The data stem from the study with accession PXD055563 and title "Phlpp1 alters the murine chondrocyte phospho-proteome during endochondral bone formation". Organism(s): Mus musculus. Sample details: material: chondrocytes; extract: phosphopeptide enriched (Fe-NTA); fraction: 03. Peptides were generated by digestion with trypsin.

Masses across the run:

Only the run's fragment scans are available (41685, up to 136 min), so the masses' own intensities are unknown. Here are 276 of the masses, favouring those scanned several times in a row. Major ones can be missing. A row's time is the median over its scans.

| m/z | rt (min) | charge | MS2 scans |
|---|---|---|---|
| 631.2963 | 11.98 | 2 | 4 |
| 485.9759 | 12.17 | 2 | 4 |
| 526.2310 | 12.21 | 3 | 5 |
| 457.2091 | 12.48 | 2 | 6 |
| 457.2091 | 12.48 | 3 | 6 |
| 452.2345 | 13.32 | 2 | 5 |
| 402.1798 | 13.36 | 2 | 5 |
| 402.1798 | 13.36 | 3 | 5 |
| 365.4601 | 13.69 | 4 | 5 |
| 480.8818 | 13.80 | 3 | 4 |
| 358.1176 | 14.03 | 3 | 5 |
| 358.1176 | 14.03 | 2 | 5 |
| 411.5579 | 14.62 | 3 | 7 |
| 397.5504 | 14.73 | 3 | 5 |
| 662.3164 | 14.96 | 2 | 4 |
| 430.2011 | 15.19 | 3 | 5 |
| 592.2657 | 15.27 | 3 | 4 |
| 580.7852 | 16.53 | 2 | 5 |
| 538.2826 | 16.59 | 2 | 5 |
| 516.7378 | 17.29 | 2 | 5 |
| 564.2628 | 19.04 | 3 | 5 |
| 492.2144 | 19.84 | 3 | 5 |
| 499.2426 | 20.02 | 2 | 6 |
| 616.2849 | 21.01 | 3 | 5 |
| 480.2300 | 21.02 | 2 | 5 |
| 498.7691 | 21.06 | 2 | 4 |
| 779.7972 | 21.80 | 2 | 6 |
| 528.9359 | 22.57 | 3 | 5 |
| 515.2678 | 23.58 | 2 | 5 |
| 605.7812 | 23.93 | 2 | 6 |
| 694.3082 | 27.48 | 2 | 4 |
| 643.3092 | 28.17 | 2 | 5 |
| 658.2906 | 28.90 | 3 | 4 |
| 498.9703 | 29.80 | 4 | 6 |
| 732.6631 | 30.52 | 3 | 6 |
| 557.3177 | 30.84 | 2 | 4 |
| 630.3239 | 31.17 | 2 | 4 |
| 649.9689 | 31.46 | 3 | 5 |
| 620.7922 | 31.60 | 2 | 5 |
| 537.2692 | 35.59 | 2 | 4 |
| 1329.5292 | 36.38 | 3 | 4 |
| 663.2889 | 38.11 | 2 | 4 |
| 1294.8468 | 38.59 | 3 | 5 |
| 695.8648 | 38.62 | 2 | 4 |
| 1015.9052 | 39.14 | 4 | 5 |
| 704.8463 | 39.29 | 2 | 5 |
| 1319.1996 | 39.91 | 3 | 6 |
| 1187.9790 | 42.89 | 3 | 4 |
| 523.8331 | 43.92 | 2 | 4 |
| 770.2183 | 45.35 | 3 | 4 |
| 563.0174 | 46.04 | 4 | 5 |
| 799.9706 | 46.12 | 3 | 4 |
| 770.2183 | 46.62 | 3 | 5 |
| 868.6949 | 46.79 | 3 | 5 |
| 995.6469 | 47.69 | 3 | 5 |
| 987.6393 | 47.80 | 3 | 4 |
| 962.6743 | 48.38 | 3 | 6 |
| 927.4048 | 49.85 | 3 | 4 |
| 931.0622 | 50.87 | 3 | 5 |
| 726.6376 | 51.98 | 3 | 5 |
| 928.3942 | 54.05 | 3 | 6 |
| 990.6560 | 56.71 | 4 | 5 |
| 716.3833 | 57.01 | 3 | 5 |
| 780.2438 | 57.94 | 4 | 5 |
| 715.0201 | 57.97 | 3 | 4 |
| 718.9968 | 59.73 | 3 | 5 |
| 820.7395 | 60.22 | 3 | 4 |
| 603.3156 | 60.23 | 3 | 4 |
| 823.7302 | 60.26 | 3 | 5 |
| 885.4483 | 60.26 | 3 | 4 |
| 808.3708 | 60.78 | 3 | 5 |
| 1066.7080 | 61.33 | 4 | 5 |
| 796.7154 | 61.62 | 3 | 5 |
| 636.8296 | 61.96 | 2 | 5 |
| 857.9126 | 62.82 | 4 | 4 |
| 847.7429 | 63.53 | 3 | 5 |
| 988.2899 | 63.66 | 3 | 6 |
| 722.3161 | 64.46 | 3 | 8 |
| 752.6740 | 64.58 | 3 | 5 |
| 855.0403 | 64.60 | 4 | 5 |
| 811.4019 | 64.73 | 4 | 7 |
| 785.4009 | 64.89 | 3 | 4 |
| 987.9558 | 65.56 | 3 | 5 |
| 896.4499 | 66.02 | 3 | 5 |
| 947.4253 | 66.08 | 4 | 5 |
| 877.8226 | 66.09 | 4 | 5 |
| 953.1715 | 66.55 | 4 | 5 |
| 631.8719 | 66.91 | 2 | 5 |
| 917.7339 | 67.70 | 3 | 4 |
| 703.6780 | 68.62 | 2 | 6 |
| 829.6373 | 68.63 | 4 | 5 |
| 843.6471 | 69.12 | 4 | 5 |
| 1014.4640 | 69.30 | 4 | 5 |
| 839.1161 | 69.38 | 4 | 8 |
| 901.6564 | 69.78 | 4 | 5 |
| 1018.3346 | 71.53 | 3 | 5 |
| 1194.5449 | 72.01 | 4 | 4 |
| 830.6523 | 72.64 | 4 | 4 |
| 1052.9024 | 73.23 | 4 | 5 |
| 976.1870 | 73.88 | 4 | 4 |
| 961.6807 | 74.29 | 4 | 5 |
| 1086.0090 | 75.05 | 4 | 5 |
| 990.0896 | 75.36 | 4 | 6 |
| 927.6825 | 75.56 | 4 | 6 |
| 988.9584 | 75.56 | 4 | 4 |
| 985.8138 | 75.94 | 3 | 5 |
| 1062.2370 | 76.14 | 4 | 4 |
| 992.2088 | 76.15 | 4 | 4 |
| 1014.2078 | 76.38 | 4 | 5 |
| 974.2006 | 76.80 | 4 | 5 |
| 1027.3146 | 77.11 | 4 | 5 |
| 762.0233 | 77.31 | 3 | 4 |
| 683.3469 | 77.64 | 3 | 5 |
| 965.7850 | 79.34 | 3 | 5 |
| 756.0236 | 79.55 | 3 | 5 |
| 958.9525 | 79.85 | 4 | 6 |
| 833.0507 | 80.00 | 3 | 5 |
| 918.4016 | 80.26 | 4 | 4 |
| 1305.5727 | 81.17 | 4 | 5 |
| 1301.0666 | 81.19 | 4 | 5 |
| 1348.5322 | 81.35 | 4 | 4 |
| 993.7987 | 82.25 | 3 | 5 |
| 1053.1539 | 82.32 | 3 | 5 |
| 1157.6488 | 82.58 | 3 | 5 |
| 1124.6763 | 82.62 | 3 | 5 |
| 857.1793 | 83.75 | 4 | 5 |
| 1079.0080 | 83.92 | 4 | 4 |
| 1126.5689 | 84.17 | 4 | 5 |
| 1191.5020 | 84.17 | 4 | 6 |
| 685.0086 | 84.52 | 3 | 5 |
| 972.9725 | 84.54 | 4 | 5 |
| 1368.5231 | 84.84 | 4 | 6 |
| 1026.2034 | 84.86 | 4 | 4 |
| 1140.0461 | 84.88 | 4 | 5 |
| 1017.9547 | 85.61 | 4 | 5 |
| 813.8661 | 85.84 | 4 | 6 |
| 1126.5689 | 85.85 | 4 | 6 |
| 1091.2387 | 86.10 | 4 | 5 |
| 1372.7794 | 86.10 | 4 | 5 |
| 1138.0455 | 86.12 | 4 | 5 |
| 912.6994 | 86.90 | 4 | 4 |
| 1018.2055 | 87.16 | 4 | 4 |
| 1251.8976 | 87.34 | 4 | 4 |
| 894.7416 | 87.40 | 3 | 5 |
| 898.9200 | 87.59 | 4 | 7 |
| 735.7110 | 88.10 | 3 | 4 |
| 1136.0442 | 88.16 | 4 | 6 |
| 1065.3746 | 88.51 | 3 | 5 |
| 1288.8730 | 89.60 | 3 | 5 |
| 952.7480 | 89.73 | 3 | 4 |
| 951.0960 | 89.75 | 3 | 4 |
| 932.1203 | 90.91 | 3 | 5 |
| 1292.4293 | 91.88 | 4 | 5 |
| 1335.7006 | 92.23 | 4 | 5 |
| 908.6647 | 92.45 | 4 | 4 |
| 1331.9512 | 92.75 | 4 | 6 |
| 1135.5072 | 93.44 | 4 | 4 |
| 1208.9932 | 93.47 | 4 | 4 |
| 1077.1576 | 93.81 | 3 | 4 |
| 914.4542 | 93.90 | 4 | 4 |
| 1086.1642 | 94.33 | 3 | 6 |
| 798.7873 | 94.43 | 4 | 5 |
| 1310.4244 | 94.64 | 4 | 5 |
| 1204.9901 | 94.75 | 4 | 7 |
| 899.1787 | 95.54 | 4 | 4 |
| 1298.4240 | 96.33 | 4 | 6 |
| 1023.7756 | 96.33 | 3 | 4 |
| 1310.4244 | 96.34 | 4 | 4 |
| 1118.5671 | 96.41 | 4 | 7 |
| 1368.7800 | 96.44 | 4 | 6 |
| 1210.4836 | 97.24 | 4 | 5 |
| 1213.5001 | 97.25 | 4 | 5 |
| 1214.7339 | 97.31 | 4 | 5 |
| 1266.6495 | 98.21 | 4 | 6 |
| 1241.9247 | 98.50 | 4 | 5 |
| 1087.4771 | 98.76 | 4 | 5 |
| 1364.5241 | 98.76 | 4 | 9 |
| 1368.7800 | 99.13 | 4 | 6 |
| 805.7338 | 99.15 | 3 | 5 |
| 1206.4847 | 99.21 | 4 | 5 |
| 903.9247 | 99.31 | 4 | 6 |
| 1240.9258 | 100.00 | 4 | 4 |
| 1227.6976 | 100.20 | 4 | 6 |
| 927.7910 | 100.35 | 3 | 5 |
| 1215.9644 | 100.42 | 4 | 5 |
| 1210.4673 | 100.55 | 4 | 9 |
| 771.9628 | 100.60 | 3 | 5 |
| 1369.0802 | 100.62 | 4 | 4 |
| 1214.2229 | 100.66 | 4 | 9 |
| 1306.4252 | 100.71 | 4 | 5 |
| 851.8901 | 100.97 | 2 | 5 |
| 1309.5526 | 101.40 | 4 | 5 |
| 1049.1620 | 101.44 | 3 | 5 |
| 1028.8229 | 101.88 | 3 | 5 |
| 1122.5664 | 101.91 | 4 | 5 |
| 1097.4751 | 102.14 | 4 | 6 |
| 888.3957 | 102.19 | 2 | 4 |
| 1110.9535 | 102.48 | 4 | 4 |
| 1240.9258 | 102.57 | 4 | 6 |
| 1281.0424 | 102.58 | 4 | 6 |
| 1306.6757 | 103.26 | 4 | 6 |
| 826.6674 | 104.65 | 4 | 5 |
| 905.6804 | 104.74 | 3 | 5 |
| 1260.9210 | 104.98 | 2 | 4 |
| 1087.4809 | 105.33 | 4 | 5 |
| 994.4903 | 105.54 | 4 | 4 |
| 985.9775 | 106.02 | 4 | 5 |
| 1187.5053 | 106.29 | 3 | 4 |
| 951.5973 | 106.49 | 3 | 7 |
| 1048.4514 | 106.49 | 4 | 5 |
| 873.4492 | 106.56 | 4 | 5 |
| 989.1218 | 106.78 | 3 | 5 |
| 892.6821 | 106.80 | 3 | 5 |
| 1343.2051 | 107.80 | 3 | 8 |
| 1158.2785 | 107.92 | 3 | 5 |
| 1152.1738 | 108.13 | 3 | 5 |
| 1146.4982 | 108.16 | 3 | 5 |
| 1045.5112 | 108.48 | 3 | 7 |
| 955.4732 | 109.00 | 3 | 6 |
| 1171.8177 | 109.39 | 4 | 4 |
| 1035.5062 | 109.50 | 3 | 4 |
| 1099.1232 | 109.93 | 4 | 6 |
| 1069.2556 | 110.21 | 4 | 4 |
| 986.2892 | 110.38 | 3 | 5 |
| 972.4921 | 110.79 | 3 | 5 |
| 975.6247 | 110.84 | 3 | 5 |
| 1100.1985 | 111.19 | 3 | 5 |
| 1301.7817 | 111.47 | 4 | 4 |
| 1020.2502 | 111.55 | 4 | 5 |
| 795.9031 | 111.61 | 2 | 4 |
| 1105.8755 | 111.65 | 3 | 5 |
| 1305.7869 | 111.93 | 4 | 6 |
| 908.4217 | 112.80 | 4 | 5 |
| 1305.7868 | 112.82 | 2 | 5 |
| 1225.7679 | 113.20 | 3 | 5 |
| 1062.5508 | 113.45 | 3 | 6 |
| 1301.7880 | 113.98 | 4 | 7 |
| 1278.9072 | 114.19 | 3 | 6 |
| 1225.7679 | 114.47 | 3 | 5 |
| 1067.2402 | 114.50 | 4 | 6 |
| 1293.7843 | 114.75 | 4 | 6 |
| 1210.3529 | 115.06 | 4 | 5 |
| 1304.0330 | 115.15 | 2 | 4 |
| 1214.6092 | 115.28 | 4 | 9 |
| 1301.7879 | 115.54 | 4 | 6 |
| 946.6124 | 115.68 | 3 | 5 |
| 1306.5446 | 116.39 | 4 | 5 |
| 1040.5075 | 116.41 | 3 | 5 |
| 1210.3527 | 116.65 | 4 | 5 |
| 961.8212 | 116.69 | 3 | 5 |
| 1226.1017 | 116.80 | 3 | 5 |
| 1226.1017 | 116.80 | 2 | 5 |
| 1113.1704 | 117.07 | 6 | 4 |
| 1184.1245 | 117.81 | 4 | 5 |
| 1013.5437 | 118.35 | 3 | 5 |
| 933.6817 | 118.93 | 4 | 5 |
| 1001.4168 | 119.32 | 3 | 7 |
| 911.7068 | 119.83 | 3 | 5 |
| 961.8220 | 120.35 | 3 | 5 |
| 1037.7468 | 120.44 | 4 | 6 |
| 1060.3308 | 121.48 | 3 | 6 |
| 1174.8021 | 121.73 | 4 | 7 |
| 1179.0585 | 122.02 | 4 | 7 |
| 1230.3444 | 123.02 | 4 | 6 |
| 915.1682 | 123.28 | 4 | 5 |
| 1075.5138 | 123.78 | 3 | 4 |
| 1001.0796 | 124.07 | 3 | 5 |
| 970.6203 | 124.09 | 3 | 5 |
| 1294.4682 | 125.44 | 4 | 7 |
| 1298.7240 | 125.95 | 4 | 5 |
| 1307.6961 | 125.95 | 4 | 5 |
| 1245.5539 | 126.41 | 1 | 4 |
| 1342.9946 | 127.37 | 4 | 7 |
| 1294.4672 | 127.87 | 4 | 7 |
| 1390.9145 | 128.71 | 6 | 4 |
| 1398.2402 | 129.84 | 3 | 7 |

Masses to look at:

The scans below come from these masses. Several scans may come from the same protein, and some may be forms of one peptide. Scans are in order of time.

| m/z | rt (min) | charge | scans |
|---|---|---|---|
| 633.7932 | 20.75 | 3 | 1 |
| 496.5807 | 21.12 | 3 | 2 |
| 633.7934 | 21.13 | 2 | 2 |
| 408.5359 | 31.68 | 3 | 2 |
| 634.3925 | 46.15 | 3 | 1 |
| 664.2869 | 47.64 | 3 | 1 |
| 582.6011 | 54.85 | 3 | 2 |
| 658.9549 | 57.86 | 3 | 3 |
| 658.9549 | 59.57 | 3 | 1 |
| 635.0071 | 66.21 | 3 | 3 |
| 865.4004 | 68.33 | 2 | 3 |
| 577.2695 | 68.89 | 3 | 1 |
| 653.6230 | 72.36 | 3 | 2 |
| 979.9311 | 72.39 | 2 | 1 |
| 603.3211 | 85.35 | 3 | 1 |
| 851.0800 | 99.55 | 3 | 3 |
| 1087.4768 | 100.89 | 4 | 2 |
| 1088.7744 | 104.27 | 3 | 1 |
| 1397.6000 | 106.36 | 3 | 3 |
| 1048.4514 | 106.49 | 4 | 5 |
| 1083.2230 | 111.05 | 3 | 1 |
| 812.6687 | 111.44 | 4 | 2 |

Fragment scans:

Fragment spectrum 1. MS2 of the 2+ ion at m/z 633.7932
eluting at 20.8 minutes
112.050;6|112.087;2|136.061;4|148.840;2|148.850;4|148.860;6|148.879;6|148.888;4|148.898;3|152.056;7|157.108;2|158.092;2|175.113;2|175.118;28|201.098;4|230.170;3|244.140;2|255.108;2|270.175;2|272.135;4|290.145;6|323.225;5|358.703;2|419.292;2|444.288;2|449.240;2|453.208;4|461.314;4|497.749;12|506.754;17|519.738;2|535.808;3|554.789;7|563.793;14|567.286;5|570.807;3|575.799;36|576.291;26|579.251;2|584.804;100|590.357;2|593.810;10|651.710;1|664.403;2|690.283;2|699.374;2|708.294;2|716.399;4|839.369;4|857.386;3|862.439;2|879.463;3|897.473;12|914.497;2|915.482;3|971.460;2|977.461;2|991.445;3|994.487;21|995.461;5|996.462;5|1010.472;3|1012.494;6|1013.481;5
Identified fragments:
584.80 → p-H3PO4^2+
175.12 → y1
994.49 → b6-H3PO4
497.75 → b6-H3PO4^2+
290.15 → y2
272.14 → y2-H2O
716.40 → b4-H3PO4
453.21 → y3
461.31 → b1
879.46 → b5-H3PO4
158.09 → y1-NH3
579.25 → y5-H3PO4
157.11 → y1-H2O
590.36 → b2
112.09 → Imm-R-NH3
708.29 → y6-H3PO4
358.70 → b4-H3PO4^2+
Leading candidate: [+304.2071]-REGS[+79.9663]YDR
Reliability: 99%

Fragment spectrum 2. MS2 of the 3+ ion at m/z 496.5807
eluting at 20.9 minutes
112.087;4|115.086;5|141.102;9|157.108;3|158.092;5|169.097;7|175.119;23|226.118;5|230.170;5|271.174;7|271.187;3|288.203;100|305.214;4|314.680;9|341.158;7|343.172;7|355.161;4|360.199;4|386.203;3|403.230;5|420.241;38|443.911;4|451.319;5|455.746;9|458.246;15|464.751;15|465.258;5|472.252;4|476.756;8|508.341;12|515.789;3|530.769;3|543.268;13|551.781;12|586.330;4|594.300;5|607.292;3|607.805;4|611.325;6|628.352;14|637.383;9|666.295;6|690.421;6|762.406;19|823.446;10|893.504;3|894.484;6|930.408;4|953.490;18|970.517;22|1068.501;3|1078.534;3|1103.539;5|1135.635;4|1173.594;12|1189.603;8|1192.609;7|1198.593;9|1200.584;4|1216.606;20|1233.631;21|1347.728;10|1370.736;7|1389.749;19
Identified fragments:
288.20 → y2
420.24 → b1
175.12 → y1
970.52 → y8-H3PO4
762.41 → b4
628.35 → y5-H3PO4
551.78 → b7-H3PO4^2+
314.68 → y5-H3PO4^2+
271.17 → y2-NH3
343.17 → internal ARD
158.09 → y1-NH3
403.23 → y3
305.21 → cleaved tag
112.09 → Imm-R-NH3
386.20 → y3-NH3
157.11 → y1-H2O
1068.50 → y8
Leading candidate: [+304.2071]-DARDS[+79.9663]RDIR
Reliability: 99%

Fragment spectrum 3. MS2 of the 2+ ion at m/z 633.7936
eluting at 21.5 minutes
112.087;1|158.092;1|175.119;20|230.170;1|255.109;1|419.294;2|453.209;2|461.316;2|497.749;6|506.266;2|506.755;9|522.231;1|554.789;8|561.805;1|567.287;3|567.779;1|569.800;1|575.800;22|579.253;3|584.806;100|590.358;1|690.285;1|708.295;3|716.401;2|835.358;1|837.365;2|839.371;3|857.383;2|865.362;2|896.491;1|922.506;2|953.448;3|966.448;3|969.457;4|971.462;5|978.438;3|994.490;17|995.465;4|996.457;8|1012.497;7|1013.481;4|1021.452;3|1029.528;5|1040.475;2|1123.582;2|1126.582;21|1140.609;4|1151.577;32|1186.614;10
Same precursor as scan 1. The peaks in common include that scan's b1, b2, y1 and y3.
Identified fragments:
584.81 → p-H3PO4^2+
175.12 → y1
994.49 → b6-H3PO4
497.75 → b6-H3PO4^2+
708.30 → y6-H3PO4
579.25 → y5-H3PO4
716.40 → b4-H3PO4
461.32 → b1
453.21 → y3
112.09 → Imm-R-NH3
522.23 → y4-H3PO4
590.36 → b2
158.09 → y1-NH3
Leading candidate: [+304.2071]-REGS[+79.9663]YDR
Reliability: 95%

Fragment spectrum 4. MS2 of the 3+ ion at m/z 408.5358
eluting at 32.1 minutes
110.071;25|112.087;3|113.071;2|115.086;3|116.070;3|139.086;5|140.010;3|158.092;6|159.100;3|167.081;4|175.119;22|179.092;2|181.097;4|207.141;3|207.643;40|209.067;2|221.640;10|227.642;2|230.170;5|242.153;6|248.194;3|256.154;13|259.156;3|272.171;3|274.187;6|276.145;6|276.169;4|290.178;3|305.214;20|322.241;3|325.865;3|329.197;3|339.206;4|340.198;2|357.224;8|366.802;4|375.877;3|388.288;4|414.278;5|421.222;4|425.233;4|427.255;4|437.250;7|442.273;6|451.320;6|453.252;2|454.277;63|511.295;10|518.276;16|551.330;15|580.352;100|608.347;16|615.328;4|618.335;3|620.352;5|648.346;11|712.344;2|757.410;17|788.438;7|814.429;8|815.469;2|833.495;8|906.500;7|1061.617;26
Identified fragments:
454.28 → y4-CH4SO
110.07 → Imm-H
175.12 → y1
305.21 → cleaved tag
608.35 → b3-H3PO4
518.28 → y4
551.33 → y5-CH4SO
256.15 → b2-H3PO4^2+
511.30 → b2-H3PO4
221.64 → b1^2+
357.22 → y3-CH4SO
442.27 → b1
274.19 → y2
158.09 → y1-NH3
414.28 → a1
421.22 → y3
615.33 → y5
112.09 → Imm-R-NH3
375.88 → p-H3PO4^3+
Leading candidate: [+304.2071]-HS[+79.9663]PPM[+15.9949]VR
Reliability: 99%

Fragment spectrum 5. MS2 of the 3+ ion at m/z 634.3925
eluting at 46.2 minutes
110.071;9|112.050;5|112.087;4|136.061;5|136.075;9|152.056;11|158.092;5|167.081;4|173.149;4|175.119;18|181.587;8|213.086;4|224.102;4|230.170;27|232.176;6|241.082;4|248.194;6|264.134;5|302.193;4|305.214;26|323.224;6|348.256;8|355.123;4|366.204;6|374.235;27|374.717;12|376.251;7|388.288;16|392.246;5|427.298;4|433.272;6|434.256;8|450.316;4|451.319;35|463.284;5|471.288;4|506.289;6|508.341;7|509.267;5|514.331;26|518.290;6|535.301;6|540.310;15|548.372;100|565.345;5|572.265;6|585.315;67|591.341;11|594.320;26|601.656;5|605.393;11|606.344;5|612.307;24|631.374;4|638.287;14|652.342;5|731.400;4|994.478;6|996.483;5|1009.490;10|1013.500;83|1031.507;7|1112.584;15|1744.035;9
Identified fragments:
548.37 → y2
451.32 → y1
305.21 → cleaved tag
540.31 → b4-NH3^2+
434.26 → b1
535.30 → b2
112.09 → Imm-R-NH3
Leading candidate: [+304.2071]-ETK[+304.2071]ERTPK[+304.2071]
Reliability: 50%

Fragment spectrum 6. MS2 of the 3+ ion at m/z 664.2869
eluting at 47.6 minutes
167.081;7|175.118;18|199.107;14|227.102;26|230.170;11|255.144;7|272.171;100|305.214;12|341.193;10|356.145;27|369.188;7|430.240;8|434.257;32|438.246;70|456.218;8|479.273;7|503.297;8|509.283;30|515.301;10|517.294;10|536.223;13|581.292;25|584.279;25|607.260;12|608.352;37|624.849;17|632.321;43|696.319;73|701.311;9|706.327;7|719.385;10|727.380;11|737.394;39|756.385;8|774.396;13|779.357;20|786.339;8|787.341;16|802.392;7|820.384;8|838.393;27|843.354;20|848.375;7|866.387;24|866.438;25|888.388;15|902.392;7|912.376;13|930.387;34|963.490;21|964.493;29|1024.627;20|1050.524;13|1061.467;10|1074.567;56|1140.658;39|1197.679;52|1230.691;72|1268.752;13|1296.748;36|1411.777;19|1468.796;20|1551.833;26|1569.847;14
Identified fragments:
272.17 → y2
696.32 → b3
438.25 → y4-H3PO4
632.32 → b3-CH4SO
737.39 → y7-H3PO4
608.35 → y6-H3PO4
930.39 → b5
434.26 → b1
509.28 → y5-H3PO4
356.15 → internal PEE
227.10 → internal PE
581.29 → b2
866.44 → y8-H3PO4
866.39 → b5-CH4SO
963.49 → y9-H3PO4
779.36 → b4-CH4SO
843.35 → b4
175.12 → y1
199.11 → internal PE-CO
912.38 → b5-H2O
536.22 → y4
1050.52 → y10-H3PO4
607.26 → y5
305.21 → cleaved tag
1061.47 → y9
517.29 → b2-CH4SO
341.19 → y3-H3PO4
255.14 → y2-NH3
706.33 → y6
902.39 → a5
Leading candidate: [+304.2071]-EM[+15.9949]DM[+15.9949]SPEEVAPS[+79.9663]PR
Reliability: 99%

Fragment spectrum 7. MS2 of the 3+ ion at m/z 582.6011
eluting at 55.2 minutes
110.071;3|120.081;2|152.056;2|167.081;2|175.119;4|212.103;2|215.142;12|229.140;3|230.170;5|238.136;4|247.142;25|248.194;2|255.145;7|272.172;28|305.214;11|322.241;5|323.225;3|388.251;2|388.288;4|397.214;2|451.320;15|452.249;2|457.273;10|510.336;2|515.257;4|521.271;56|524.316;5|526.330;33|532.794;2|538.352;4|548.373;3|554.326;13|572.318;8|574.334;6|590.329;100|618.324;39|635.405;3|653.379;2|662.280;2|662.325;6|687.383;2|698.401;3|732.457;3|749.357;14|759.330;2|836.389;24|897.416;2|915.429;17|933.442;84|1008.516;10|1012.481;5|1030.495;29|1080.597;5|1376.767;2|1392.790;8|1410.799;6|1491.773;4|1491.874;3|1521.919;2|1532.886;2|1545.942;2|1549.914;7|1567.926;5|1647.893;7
Identified fragments:
933.44 → y8
521.27 → b2-H3PO4
618.32 → b3-H3PO4
1030.50 → y9
272.17 → y2
836.39 → y7
915.43 → y8-H2O
749.36 → y6
305.21 → cleaved tag
255.15 → y2-NH3
662.33 → y5
1012.48 → y9-H2O
175.12 → y1
515.26 → y4
662.28 → internal PSSFNE
120.08 → Imm-F
452.25 → b1
Leading candidate: [+304.2071]-M[+15.9949]S[+79.9663]PPPSSFNEPR
Reliability: 99%

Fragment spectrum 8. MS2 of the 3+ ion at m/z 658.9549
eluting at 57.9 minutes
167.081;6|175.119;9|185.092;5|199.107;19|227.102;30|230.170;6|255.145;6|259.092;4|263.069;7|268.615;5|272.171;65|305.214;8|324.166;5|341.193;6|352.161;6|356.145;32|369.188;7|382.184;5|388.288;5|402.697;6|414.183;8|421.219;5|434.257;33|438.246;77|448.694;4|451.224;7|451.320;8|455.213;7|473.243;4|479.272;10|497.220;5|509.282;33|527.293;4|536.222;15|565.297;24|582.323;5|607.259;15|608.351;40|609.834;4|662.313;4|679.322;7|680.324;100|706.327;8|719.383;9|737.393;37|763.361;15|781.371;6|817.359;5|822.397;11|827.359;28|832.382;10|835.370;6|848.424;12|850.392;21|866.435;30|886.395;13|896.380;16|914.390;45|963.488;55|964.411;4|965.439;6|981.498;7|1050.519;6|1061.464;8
Relative to scan 6, this peptide measures about 16.00 Da lighter. The peaks in common include scan 6's b1, y1, y2, y4, y5, y6 and y9. Moved by the same mass: that scan's b2 to 565.30, b3 to 680.32, b4 to 827.36, b5 to 914.39.
Identified fragments:
680.32 → b3
438.25 → y4-H3PO4
272.17 → y2
963.49 → y9-H3PO4
914.39 → b5
608.35 → y6-H3PO4
737.39 → y7-H3PO4
434.26 → b1
509.28 → y5-H3PO4
356.15 → internal PEE
866.44 → y8-H3PO4
227.10 → internal PE
827.36 → b4
565.30 → b2
850.39 → b5-CH4SO
199.11 → internal PE-CO
896.38 → b5-H2O
763.36 → b4-CH4SO
607.26 → y5
536.22 → y4
886.40 → a5
175.12 → y1
706.33 → y6
1061.46 → y9
305.21 → cleaved tag
455.21 → internal PEEV
263.07 → internal DM[+15.9949]
341.19 → y3-H3PO4
835.37 → y7
1050.52 → y10-H3PO4
167.08 → internal SP-H2O
255.15 → y2-NH3
185.09 → internal SP
268.62 → y4^2+
817.36 → y7-H2O
964.41 → y8
259.09 → internal EE
662.31 → b3-H2O
Leading candidate: [+304.2071]-EMDM[+15.9949]SPEEVAPS[+79.9663]PR
Reliability: 99%

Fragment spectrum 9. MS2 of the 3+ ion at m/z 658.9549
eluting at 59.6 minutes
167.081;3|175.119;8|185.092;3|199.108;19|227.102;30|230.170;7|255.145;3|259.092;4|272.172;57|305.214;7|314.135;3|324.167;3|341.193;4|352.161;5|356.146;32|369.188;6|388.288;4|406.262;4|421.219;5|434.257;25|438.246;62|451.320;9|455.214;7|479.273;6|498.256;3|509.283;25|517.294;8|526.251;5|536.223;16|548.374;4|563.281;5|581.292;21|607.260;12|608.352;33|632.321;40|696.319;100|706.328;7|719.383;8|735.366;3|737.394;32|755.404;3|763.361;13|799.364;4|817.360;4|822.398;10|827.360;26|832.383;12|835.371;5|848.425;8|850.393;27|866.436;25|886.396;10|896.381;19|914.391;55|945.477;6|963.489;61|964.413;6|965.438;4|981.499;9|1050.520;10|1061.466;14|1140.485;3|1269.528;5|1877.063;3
Same precursor as scan 8, but 2 min later. A modification may sit on another residue here, which would move the fragments between the two sites. The peaks in common include that scan's y1, y2, y4, y5, y6, y7, y8 and y9.
Identified fragments:
696.32 → b3
438.25 → y4-H3PO4
963.49 → y9-H3PO4
272.17 → y2
914.39 → b5
632.32 → b3-CH4SO
608.35 → y6-H3PO4
356.15 → internal PEE
737.39 → y7-H3PO4
227.10 → internal PE
850.39 → b5-CH4SO
827.36 → b4
509.28 → y5-H3PO4
434.26 → b1
866.44 → y8-H3PO4
581.29 → b2
896.38 → b5-H2O
199.11 → internal PE-CO
536.22 → y4
1061.47 → y9
763.36 → b4-CH4SO
607.26 → y5
886.40 → a5
1050.52 → y10-H3PO4
517.29 → b2-CH4SO
175.12 → y1
305.21 → cleaved tag
706.33 → y6
455.21 → internal PEEV
964.41 → y8
563.28 → b2-H2O
835.37 → y7
1269.53 → b8
526.25 → internal PEEVA
341.19 → y3-H3PO4
799.36 → a4
817.36 → y7-H2O
406.26 → a1
259.09 → internal EE
314.14 → internal SPE
255.15 → y2-NH3
167.08 → internal SP-H2O
1140.49 → b7
185.09 → internal SP
Leading candidate: [+304.2071]-EM[+15.9949]DMSPEEVAPS[+79.9663]PR
Reliability: 99%

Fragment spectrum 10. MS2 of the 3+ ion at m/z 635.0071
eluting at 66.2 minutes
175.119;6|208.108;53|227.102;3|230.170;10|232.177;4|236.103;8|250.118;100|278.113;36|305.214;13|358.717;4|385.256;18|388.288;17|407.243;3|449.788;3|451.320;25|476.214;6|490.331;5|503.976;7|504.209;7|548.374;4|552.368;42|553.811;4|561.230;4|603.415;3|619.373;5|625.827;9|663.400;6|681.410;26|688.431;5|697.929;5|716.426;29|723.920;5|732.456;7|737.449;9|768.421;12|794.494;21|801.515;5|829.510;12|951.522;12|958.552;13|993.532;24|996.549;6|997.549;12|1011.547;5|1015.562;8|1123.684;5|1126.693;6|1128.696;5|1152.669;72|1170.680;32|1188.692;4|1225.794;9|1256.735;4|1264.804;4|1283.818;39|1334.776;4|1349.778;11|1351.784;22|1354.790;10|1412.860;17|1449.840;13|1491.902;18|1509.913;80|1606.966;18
Identified fragments:
1509.91 → y8
552.37 → y2
1283.82 → y6
716.43 → internal PEGK[+304.2071]
681.41 → y3
451.32 → y1
794.49 → y4
1606.97 → y9
1491.90 → y8-H2O
1412.86 → y7
305.21 → cleaved tag
958.55 → internal PEGK[+304.2071]LE
829.51 → internal PEGK[+304.2071]L
503.98 → y8^3+
732.46 → internal EGK[+304.2071]L
663.40 → y3-H2O
619.37 → internal EGK[+304.2071]
697.93 → y7-H2O^2+
1011.55 → b7-H3PO4
603.42 → internal GK[+304.2071]L
Leading candidate: [+42.0106]-SS[+79.9663]PPEGK[+304.2071]LETK[+304.2071]
Reliability: 85%
Also possible: [+42.0106]-S[+79.9663]SPPEGK[+304.2071]LETK[+304.2071] (15%)
Too few site-determining ions to place the modification firmly.

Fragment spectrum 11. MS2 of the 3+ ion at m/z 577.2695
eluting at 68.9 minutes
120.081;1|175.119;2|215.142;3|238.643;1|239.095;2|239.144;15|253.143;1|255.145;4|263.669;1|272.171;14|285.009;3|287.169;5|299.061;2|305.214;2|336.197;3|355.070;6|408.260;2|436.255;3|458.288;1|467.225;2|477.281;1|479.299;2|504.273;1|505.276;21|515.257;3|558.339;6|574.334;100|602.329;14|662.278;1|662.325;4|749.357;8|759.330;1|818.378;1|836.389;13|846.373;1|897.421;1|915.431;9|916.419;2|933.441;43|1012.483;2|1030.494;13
Against scan 7, this peptide measures about 15.99 Da lighter. The peaks in common include that scan's y1, y2, y4, y5, y6, y7, y8 and y9. Moved by the same mass: that scan's b1 to 436.26.
Identified fragments:
933.44 → y8
505.28 → b2-H3PO4
602.33 → b3-H3PO4
272.17 → y2
836.39 → y7
1030.49 → y9
915.43 → y8-H2O
749.36 → y6
255.15 → y2-NH3
662.33 → y5
436.26 → b1
515.26 → y4
916.42 → y8-NH3
305.21 → cleaved tag
175.12 → y1
1012.48 → y9-H2O
408.26 → a1
467.23 → y8^2+
662.28 → internal PSSFNE
818.38 → y7-H2O
120.08 → Imm-F
Leading candidate: [+304.2071]-MS[+79.9663]PPPSSFNEPR
Reliability: 99%

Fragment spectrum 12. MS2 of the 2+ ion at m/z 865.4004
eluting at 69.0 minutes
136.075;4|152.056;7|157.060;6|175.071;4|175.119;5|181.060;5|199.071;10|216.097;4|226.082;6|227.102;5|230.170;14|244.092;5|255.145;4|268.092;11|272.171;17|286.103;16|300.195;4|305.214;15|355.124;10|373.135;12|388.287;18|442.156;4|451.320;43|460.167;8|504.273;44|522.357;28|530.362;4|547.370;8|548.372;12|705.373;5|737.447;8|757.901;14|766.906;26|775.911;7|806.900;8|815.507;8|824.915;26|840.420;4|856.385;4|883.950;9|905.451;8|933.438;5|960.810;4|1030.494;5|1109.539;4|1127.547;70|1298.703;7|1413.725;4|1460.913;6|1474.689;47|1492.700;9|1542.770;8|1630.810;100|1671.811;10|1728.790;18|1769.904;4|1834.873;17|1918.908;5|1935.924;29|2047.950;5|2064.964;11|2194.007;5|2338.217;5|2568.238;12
Same neutral mass as scan 11, at another charge and at about the same time. Shared peaks include scan 11's y1, y2, y8 and y9.
Identified fragments:
1127.55 → y10
272.17 → y2
305.21 → cleaved tag
175.12 → y1
933.44 → y8
1030.49 → y9
255.15 → y2-NH3
1109.54 → y10-H2O
856.39 → p-H2O^2+
Leading candidate: [+304.2071]-MS[+79.9663]PPPSSFNEPR
Reliability: 90%

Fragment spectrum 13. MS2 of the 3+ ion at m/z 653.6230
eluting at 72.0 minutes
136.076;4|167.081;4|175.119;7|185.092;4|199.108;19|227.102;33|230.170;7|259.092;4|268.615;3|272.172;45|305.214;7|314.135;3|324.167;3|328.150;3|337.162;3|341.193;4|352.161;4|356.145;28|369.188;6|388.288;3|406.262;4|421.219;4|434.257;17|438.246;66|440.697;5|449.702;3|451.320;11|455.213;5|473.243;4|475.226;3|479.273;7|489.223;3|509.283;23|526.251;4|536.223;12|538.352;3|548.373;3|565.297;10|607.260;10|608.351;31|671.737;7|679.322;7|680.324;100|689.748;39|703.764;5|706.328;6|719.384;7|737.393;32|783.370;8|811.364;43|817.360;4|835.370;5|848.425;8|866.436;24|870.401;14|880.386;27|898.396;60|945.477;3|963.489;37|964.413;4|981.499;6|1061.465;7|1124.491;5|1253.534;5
Against scan 8, the neutral mass is about 16.00 Da lighter. Shared peaks include that scan's y2, y4, y4^2+, y5, y6, y7, y8 and y9. Moved by the same mass: scan 8's b4 to 811.36, b5 to 898.40.
Identified fragments:
680.32 → b3
438.25 → y4-H3PO4
898.40 → b5
272.17 → y2
811.36 → b4
963.49 → y9-H3PO4
227.10 → internal PE
737.39 → y7-H3PO4
608.35 → y6-H3PO4
356.15 → internal PEE
880.39 → b5-H2O
866.44 → y8-H3PO4
509.28 → y5-H3PO4
199.11 → internal PE-CO
434.26 → b1
870.40 → a5
536.22 → y4
565.30 → b2
607.26 → y5
783.37 → a4
175.12 → y1
1061.47 → y9
305.21 → cleaved tag
706.33 → y6
455.21 → internal PEEV
1124.49 → b7
835.37 → y7
1253.53 → b8
341.19 → y3-H3PO4
167.08 → internal SP-H2O
259.09 → internal EE
817.36 → y7-H2O
964.41 → y8
526.25 → internal PEEVA
185.09 → internal SP
406.26 → a1
268.62 → y4^2+
314.14 → internal SPE
Leading candidate: [+304.2071]-EMDMSPEEVAPS[+79.9663]PR
Reliability: 99%

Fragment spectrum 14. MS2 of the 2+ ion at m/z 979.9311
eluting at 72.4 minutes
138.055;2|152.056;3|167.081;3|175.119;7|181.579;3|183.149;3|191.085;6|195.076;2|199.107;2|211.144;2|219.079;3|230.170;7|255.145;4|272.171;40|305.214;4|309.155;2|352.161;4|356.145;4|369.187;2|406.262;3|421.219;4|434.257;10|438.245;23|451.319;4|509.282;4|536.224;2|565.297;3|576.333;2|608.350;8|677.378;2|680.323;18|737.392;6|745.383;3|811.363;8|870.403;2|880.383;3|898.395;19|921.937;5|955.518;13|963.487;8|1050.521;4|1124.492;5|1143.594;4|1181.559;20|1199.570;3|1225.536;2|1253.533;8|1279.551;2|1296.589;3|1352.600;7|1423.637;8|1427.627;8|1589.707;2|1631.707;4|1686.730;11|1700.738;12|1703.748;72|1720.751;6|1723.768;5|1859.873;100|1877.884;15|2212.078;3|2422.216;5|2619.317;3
The same neutral mass as scan 13, in a different charge state and at about the same time. Recurring here: scan 13's b3, b4, b5, b7, b8, y1, y2 and y4.
Identified fragments:
272.17 → y2
438.25 → y4-H3PO4
1181.56 → y11-H3PO4
898.40 → b5
680.32 → b3
434.26 → b1
1253.53 → b8
1423.64 → b10
811.36 → b4
963.49 → y9-H3PO4
608.35 → y6-H3PO4
1427.63 → y13-H3PO4
175.12 → y1
1352.60 → b9
191.09 → internal MS-CO
737.39 → y7-H3PO4
1124.49 → b7
305.21 → cleaved tag
1050.52 → y10-H3PO4
356.15 → internal PEE
509.28 → y5-H3PO4
255.15 → y2-NH3
565.30 → b2
1296.59 → y12-H3PO4
406.26 → a1
219.08 → internal MS
880.38 → b5-H2O
1589.71 → b12-H3PO4
536.22 → y4
870.40 → a5
1225.54 → a8
Leading candidate: [+304.2071]-EMDMSPEEVAPS[+79.9663]PR
Reliability: 99%

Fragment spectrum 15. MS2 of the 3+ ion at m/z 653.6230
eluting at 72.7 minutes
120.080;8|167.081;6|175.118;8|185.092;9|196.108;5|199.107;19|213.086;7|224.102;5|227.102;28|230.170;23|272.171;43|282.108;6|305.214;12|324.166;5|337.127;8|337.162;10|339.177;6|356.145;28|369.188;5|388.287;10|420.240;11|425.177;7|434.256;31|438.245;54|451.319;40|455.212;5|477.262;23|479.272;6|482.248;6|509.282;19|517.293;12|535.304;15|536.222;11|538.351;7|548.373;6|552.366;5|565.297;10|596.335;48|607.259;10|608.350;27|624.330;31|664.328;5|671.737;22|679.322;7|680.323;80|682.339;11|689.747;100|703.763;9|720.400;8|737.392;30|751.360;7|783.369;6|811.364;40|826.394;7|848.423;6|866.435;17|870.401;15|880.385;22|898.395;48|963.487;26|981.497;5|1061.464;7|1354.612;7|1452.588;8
The same precursor as scan 13. The peaks in common include that scan's b3, b4, b5, y1, y2, y4, y5 and y9.
Identified fragments:
680.32 → b3
438.25 → y4-H3PO4
898.40 → b5
272.17 → y2
811.36 → b4
434.26 → b1
737.39 → y7-H3PO4
227.10 → internal PE
356.15 → internal PEE
608.35 → y6-H3PO4
963.49 → y9-H3PO4
880.39 → b5-H2O
509.28 → y5-H3PO4
199.11 → internal PE-CO
866.44 → y8-H3PO4
870.40 → a5
305.21 → cleaved tag
536.22 → y4
607.26 → y5
565.30 → b2
185.09 → internal SP
175.12 → y1
1061.46 → y9
482.25 → y9-H3PO4^2+
783.37 → a4
167.08 → internal SP-H2O
455.21 → internal PEEV
Leading candidate: [+304.2071]-EMDMSPEEVAPS[+79.9663]PR
Reliability: 99%

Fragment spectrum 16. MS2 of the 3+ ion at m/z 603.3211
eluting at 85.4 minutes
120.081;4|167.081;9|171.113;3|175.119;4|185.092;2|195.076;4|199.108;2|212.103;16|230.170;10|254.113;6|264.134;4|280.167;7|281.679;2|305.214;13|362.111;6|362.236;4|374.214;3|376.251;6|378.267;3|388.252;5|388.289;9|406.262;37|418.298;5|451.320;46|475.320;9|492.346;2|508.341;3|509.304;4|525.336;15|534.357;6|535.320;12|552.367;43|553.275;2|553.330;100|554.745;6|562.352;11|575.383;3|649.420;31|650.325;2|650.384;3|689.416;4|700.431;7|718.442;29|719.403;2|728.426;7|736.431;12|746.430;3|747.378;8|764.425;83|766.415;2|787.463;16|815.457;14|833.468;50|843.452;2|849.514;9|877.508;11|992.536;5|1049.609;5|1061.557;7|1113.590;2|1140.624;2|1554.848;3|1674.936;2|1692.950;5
Identified fragments:
553.33 → b2
764.43 → b4
833.47 → y5-H3PO4
451.32 → y1
552.37 → y2
406.26 → b1
649.42 → y3
718.44 → y4-H3PO4
212.10 → internal PN
525.34 → a2
305.21 → cleaved tag
535.32 → b2-H2O
736.43 → a4
877.51 → b5
849.51 → a5
1061.56 → b7-H3PO4
534.36 → y2-H2O
992.54 → b6
120.08 → Imm-F
650.38 → b3
171.11 → internal PT-CO
378.27 → a1
199.11 → internal PT
Leading candidate: [+304.2071]-TFPNIDS[+79.9663]PTK[+304.2071]
Reliability: 99%

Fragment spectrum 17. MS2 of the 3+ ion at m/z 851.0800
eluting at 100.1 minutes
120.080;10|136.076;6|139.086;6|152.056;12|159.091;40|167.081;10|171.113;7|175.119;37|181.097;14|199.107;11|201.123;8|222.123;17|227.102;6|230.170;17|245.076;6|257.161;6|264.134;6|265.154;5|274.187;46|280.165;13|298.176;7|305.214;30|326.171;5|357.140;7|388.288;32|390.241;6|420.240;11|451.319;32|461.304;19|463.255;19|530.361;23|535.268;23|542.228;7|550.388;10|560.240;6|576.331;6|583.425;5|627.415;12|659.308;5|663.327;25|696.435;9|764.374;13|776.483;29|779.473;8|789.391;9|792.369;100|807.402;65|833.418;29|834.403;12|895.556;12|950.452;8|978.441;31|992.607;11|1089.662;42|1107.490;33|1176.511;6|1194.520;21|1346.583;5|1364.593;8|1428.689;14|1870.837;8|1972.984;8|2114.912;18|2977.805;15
Identified fragments:
792.37 → b4
1089.66 → y7
159.09 → Imm-W
1107.49 → b6
978.44 → b5
305.21 → cleaved tag
663.33 → b3
535.27 → b2
1194.52 → b7
463.26 → y4
280.17 → internal PTV-H2O
764.37 → a4
895.56 → y5
627.42 → internal PPK[+304.2071]
420.24 → b1
992.61 → y6
120.08 → Imm-F
950.45 → a5
1364.59 → b9-H3PO4
298.18 → internal PTV
1176.51 → b7-H2O
265.15 → y2
Leading candidate: [+304.2071]-DDQEWESTS[+79.9663]PPK[+304.2071]PTVF
Reliability: 90%
Also possible: [+304.2071]-DDQEWEST[+79.9663]SPPK[+304.2071]PTVF (5%)
Too few site-determining ions to place the modification firmly.

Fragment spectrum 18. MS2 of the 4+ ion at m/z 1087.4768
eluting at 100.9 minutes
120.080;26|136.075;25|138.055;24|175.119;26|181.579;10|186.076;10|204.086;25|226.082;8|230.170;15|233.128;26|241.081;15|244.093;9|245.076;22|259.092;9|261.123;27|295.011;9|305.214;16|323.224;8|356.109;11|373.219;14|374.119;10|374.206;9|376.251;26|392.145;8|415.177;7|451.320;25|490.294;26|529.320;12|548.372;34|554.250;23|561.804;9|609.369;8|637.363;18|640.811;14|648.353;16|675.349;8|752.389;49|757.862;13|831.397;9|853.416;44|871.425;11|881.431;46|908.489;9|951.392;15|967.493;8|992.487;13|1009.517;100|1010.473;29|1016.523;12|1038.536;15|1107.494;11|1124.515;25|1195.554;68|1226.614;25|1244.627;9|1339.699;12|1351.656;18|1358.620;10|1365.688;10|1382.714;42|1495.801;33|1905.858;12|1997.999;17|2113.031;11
Identified fragments:
853.42 → y8-H3PO4
175.12 → y1
120.08 → Imm-F
1226.61 → y11-H3PO4
136.08 → Imm-Y
1351.66 → b9
305.21 → cleaved tag
951.39 → y8
640.81 → b8^2+
373.22 → y3
757.86 → b10^2+
1339.70 → y12-H3PO4
1905.86 → b13
356.11 → internal DEE-H2O
374.12 → internal DEE
374.21 → internal LPY
908.49 → b5
831.40 → b11^2+
392.15 → internal FDE
Leading candidate: [+304.2071]-RANFDEENAYFEDEEEDSSNVDLPYIPAENS[+79.9663]PTR
Reliability: 90%

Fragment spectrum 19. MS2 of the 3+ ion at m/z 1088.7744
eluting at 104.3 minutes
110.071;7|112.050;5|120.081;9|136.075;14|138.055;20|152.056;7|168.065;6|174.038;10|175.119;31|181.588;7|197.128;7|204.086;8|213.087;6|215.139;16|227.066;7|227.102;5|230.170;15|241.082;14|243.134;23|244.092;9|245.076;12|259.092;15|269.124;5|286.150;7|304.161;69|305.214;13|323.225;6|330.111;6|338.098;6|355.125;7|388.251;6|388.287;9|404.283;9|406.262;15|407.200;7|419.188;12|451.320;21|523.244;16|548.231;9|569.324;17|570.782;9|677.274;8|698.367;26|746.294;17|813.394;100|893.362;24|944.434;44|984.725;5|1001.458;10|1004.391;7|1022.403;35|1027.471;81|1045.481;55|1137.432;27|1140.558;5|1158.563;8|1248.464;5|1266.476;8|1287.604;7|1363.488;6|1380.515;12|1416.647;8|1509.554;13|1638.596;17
Identified fragments: nothing assigned
Leading candidate: unassigned

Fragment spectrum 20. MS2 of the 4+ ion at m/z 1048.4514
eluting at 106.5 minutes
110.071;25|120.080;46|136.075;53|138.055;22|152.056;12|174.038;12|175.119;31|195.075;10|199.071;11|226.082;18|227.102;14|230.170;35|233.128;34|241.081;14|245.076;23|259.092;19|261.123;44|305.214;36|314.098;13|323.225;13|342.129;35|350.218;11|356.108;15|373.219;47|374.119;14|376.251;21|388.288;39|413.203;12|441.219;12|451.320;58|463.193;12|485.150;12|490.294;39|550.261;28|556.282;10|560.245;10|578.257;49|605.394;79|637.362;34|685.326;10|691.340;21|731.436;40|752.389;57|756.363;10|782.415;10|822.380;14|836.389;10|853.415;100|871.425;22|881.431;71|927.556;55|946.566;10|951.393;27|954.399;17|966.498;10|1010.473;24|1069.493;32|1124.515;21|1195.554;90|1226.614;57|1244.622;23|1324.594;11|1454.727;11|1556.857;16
Relative to scan 18, this peptide measures about 156.10 Da lighter. Shared peaks include scan 18's y1, y3 and y8. Moved by the same mass: that scan's b5 to 752.39 (b4 here), b9 to 1195.55 (b8 here).
Identified fragments:
853.42 → y8-H3PO4
1195.55 → b8
881.43 → b5
752.39 → b4
1226.61 → y11-H3PO4
136.08 → Imm-Y
373.22 → y3
120.08 → Imm-F
261.12 → internal PY
490.29 → b2
305.21 → cleaved tag
637.36 → b3
233.13 → internal PY-CO
175.12 → y1
951.39 → y8
1010.47 → b6
245.08 → internal DE
376.25 → b1
1124.52 → b7
259.09 → internal EE
356.11 → internal DEE-H2O
374.12 → internal DEE
241.08 → internal EE-H2O
1324.59 → y11
1454.73 → y13-H3PO4
556.28 → y5-H3PO4
685.33 → y6-H3PO4
966.50 → y9-H3PO4
756.36 → y7-H3PO4
Leading candidate: [+304.2071]-ANFDEENAYFEDEEEDSSNVDLPYIPAENS[+79.9663]PTR
Reliability: 99%

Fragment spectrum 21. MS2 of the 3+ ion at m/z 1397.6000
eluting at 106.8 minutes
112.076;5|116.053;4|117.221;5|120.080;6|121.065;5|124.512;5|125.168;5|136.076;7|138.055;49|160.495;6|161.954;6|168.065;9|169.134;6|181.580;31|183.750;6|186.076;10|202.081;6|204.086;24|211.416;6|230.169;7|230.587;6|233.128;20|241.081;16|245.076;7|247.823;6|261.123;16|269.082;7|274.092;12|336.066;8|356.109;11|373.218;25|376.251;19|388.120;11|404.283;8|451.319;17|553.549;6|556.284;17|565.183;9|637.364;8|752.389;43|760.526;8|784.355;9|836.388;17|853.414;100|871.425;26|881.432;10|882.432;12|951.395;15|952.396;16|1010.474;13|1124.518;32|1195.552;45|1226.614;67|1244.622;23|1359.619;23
The same neutral mass as scan 20, at another charge and at about the same time. Recurring here: that scan's b3, b4, b5, b6, b7, b8, y3 and y8.
Identified fragments:
853.41 → y8-H3PO4
1226.61 → y11-H3PO4
1195.55 → b8
752.39 → b4
1124.52 → b7
373.22 → y3
233.13 → internal PY-CO
376.25 → b1
556.28 → y5-H3PO4
952.40 → y8 isotope
261.12 → internal PY
951.40 → y8
1010.47 → b6
881.43 → b5
637.36 → b3
136.08 → Imm-Y
245.08 → internal DE
120.08 → Imm-F
202.08 → internal SN
Leading candidate: [+304.2071]-ANFDEENAYFEDEEEDSSNVDLPYIPAENS[+79.9663]PTR
Reliability: 90%

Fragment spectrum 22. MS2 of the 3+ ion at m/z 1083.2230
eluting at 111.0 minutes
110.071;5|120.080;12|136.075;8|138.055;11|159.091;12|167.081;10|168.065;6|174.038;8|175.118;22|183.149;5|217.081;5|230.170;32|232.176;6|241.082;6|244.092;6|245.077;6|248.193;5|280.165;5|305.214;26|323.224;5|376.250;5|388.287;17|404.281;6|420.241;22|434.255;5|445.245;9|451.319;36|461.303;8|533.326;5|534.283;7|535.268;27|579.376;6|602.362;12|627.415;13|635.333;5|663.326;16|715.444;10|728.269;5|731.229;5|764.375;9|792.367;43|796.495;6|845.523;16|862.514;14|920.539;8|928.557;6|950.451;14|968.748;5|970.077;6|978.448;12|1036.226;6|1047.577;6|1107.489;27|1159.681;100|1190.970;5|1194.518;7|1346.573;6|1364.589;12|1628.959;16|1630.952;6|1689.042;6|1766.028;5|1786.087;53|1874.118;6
Compared with scan 17, the neutral mass is about 696.43 Da heavier. Recurring here: that scan's b1, b2, b3, b4, b5, b6 and b7. Shifted by that mass: scan 17's y4 to 1159.68 (y11 here), y6 to 1689.04 (y13 here), y7 to 1786.09 (y14 here).
Identified fragments:
1159.68 → y11
1786.09 → y14
792.37 → b4
535.27 → b2
1107.49 → b6
305.21 → cleaved tag
420.24 → b1
175.12 → y1
663.33 → b3
862.51 → y8
950.45 → a5
627.42 → internal PPK[+304.2071]
1364.59 → b9-H3PO4
978.45 → b5
602.36 → y6
120.08 → Imm-F
159.09 → Imm-W
715.44 → y7
445.25 → internal PTVF
764.38 → a4
1194.52 → b7
796.50 → y12^2+
244.09 → internal DQ
1689.04 → y13
635.33 → a3
217.08 → internal ES
Leading candidate: [+304.2071]-DDQEWESTS[+79.9663]PPK[+304.2071]PTVFISGVIAR
Reliability: 90%
Also possible: [+304.2071]-DDQEWEST[+79.9663]SPPK[+304.2071]PTVFISGVIAR (5%)
Too few site-determining ions to place the modification firmly.

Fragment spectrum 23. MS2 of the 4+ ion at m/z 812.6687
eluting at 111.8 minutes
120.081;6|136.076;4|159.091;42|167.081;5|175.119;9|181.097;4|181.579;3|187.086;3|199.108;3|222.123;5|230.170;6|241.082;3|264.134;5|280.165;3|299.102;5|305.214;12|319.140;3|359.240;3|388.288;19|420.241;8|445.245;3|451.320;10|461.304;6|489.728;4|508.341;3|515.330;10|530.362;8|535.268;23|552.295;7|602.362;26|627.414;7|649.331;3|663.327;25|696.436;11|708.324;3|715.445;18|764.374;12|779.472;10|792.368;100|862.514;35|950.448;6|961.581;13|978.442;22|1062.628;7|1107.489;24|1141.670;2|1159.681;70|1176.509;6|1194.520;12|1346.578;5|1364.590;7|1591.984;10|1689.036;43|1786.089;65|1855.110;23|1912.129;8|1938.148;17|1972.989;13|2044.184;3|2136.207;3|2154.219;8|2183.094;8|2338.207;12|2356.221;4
Same neutral mass as scan 22, at another charge. Recurring here: that scan's b7, y1, y6, y7, y8, y11, y13 and y14.
Identified fragments:
792.37 → b4
1159.68 → y11
1786.09 → y14
1689.04 → y13
159.09 → Imm-W
862.51 → y8
602.36 → y6
663.33 → b3
1107.49 → b6
1855.11 → y15-H3PO4
535.27 → b2
978.44 → b5
715.45 → y7
961.58 → y9
305.21 → cleaved tag
764.37 → a4
1194.52 → b7
515.33 → y5
1591.98 → y12
175.12 → y1
530.36 → internal PK[+304.2071]
420.24 → b1
627.41 → internal PPK[+304.2071]
1364.59 → b9-H3PO4
1062.63 → y10
120.08 → Imm-F
1176.51 → b7-H2O
950.45 → a5
181.10 → internal PT-H2O
359.24 → y3
445.25 → internal PTVF
199.11 → internal PT
1141.67 → y11-H2O
Leading candidate: [+304.2071]-DDQEWESTS[+79.9663]PPK[+304.2071]PTVFISGVIAR
Reliability: 95%

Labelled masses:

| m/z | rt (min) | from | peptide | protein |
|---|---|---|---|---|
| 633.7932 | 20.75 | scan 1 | [+304.2071]-REGS[+79.9663]YDR | Ncoa5 |
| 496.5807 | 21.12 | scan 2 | [+304.2071]-DARDS[+79.9663]RDIR | Ncoa5 |
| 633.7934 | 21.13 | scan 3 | [+304.2071]-REGS[+79.9663]YDR | Ncoa5 |
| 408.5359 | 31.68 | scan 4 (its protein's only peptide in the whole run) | [+304.2071]-HS[+79.9663]PPM[+15.9949]VR | Prpsap2 (rests on one peptide) |
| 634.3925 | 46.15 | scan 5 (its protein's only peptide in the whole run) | [+304.2071]-ETK[+304.2071]ERTPK[+304.2071] (only a guess) | Thoc2, if the peptide is right (rests on one peptide) |
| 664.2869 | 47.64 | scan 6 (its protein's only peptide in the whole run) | [+304.2071]-EM[+15.9949]DM[+15.9949]SPEEVAPS[+79.9663]PR | Trim32 (rests on one peptide) |
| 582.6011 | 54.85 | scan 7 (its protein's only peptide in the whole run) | [+304.2071]-M[+15.9949]S[+79.9663]PPPSSFNEPR | Raver1 (rests on one peptide) |
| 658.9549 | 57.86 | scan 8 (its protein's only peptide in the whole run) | [+304.2071]-EMDM[+15.9949]SPEEVAPS[+79.9663]PR | Trim32 (rests on one peptide) |
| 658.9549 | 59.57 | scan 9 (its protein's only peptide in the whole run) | [+304.2071]-EM[+15.9949]DMSPEEVAPS[+79.9663]PR | Trim32 (rests on one peptide) |
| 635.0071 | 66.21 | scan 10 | [+42.0106]-SS[+79.9663]PPEGK[+304.2071]LETK[+304.2071] (site uncertain) | Dap |
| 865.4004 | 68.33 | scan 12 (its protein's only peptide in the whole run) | [+304.2071]-MS[+79.9663]PPPSSFNEPR | Raver1 (rests on one peptide) |
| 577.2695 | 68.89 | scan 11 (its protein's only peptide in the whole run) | [+304.2071]-MS[+79.9663]PPPSSFNEPR | Raver1 (rests on one peptide) |
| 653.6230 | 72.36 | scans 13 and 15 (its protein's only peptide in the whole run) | [+304.2071]-EMDMSPEEVAPS[+79.9663]PR | Trim32 (rests on one peptide) |
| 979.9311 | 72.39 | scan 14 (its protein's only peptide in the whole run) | [+304.2071]-EMDMSPEEVAPS[+79.9663]PR | Trim32 (rests on one peptide) |
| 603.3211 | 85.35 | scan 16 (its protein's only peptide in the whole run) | [+304.2071]-TFPNIDS[+79.9663]PTK[+304.2071] | Hmox1 (rests on one peptide) |
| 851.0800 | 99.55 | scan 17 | [+304.2071]-DDQEWESTS[+79.9663]PPK[+304.2071]PTVF (site uncertain) | Dap |
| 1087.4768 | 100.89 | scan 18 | [+304.2071]-RANFDEENAYFEDEEEDSSNVDLPYIPAENS[+79.9663]PTR | Ddx42 |
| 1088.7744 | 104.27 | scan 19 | no label | - |
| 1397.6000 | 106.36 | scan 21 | [+304.2071]-ANFDEENAYFEDEEEDSSNVDLPYIPAENS[+79.9663]PTR | Ddx42 |
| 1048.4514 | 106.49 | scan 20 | [+304.2071]-ANFDEENAYFEDEEEDSSNVDLPYIPAENS[+79.9663]PTR | Ddx42 |
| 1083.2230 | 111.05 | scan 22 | [+304.2071]-DDQEWESTS[+79.9663]PPK[+304.2071]PTVFISGVIAR (site uncertain) | Dap |
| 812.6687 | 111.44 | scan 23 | [+304.2071]-DDQEWESTS[+79.9663]PPK[+304.2071]PTVFISGVIAR | Dap |

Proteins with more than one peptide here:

- Scans 1, 2 and 3: 2 peptides of Nuclear receptor coactivator 5 (Ncoa5, Q91W39). These scans cover residues 47-55 and 123-129 of its 579 residues.
- Scans 10, 17, 22 and 23: 3 peptides of Death-associated protein 1 (Dap, Q91XC8). These scans cover residues 2-12 and 43-65 of its 102 residues.
- Scans 18, 20 and 21: 2 peptides of ATP-dependent RNA helicase DDX42 (Ddx42, Q810A7). These scans cover residues 66-99 of its 929 residues.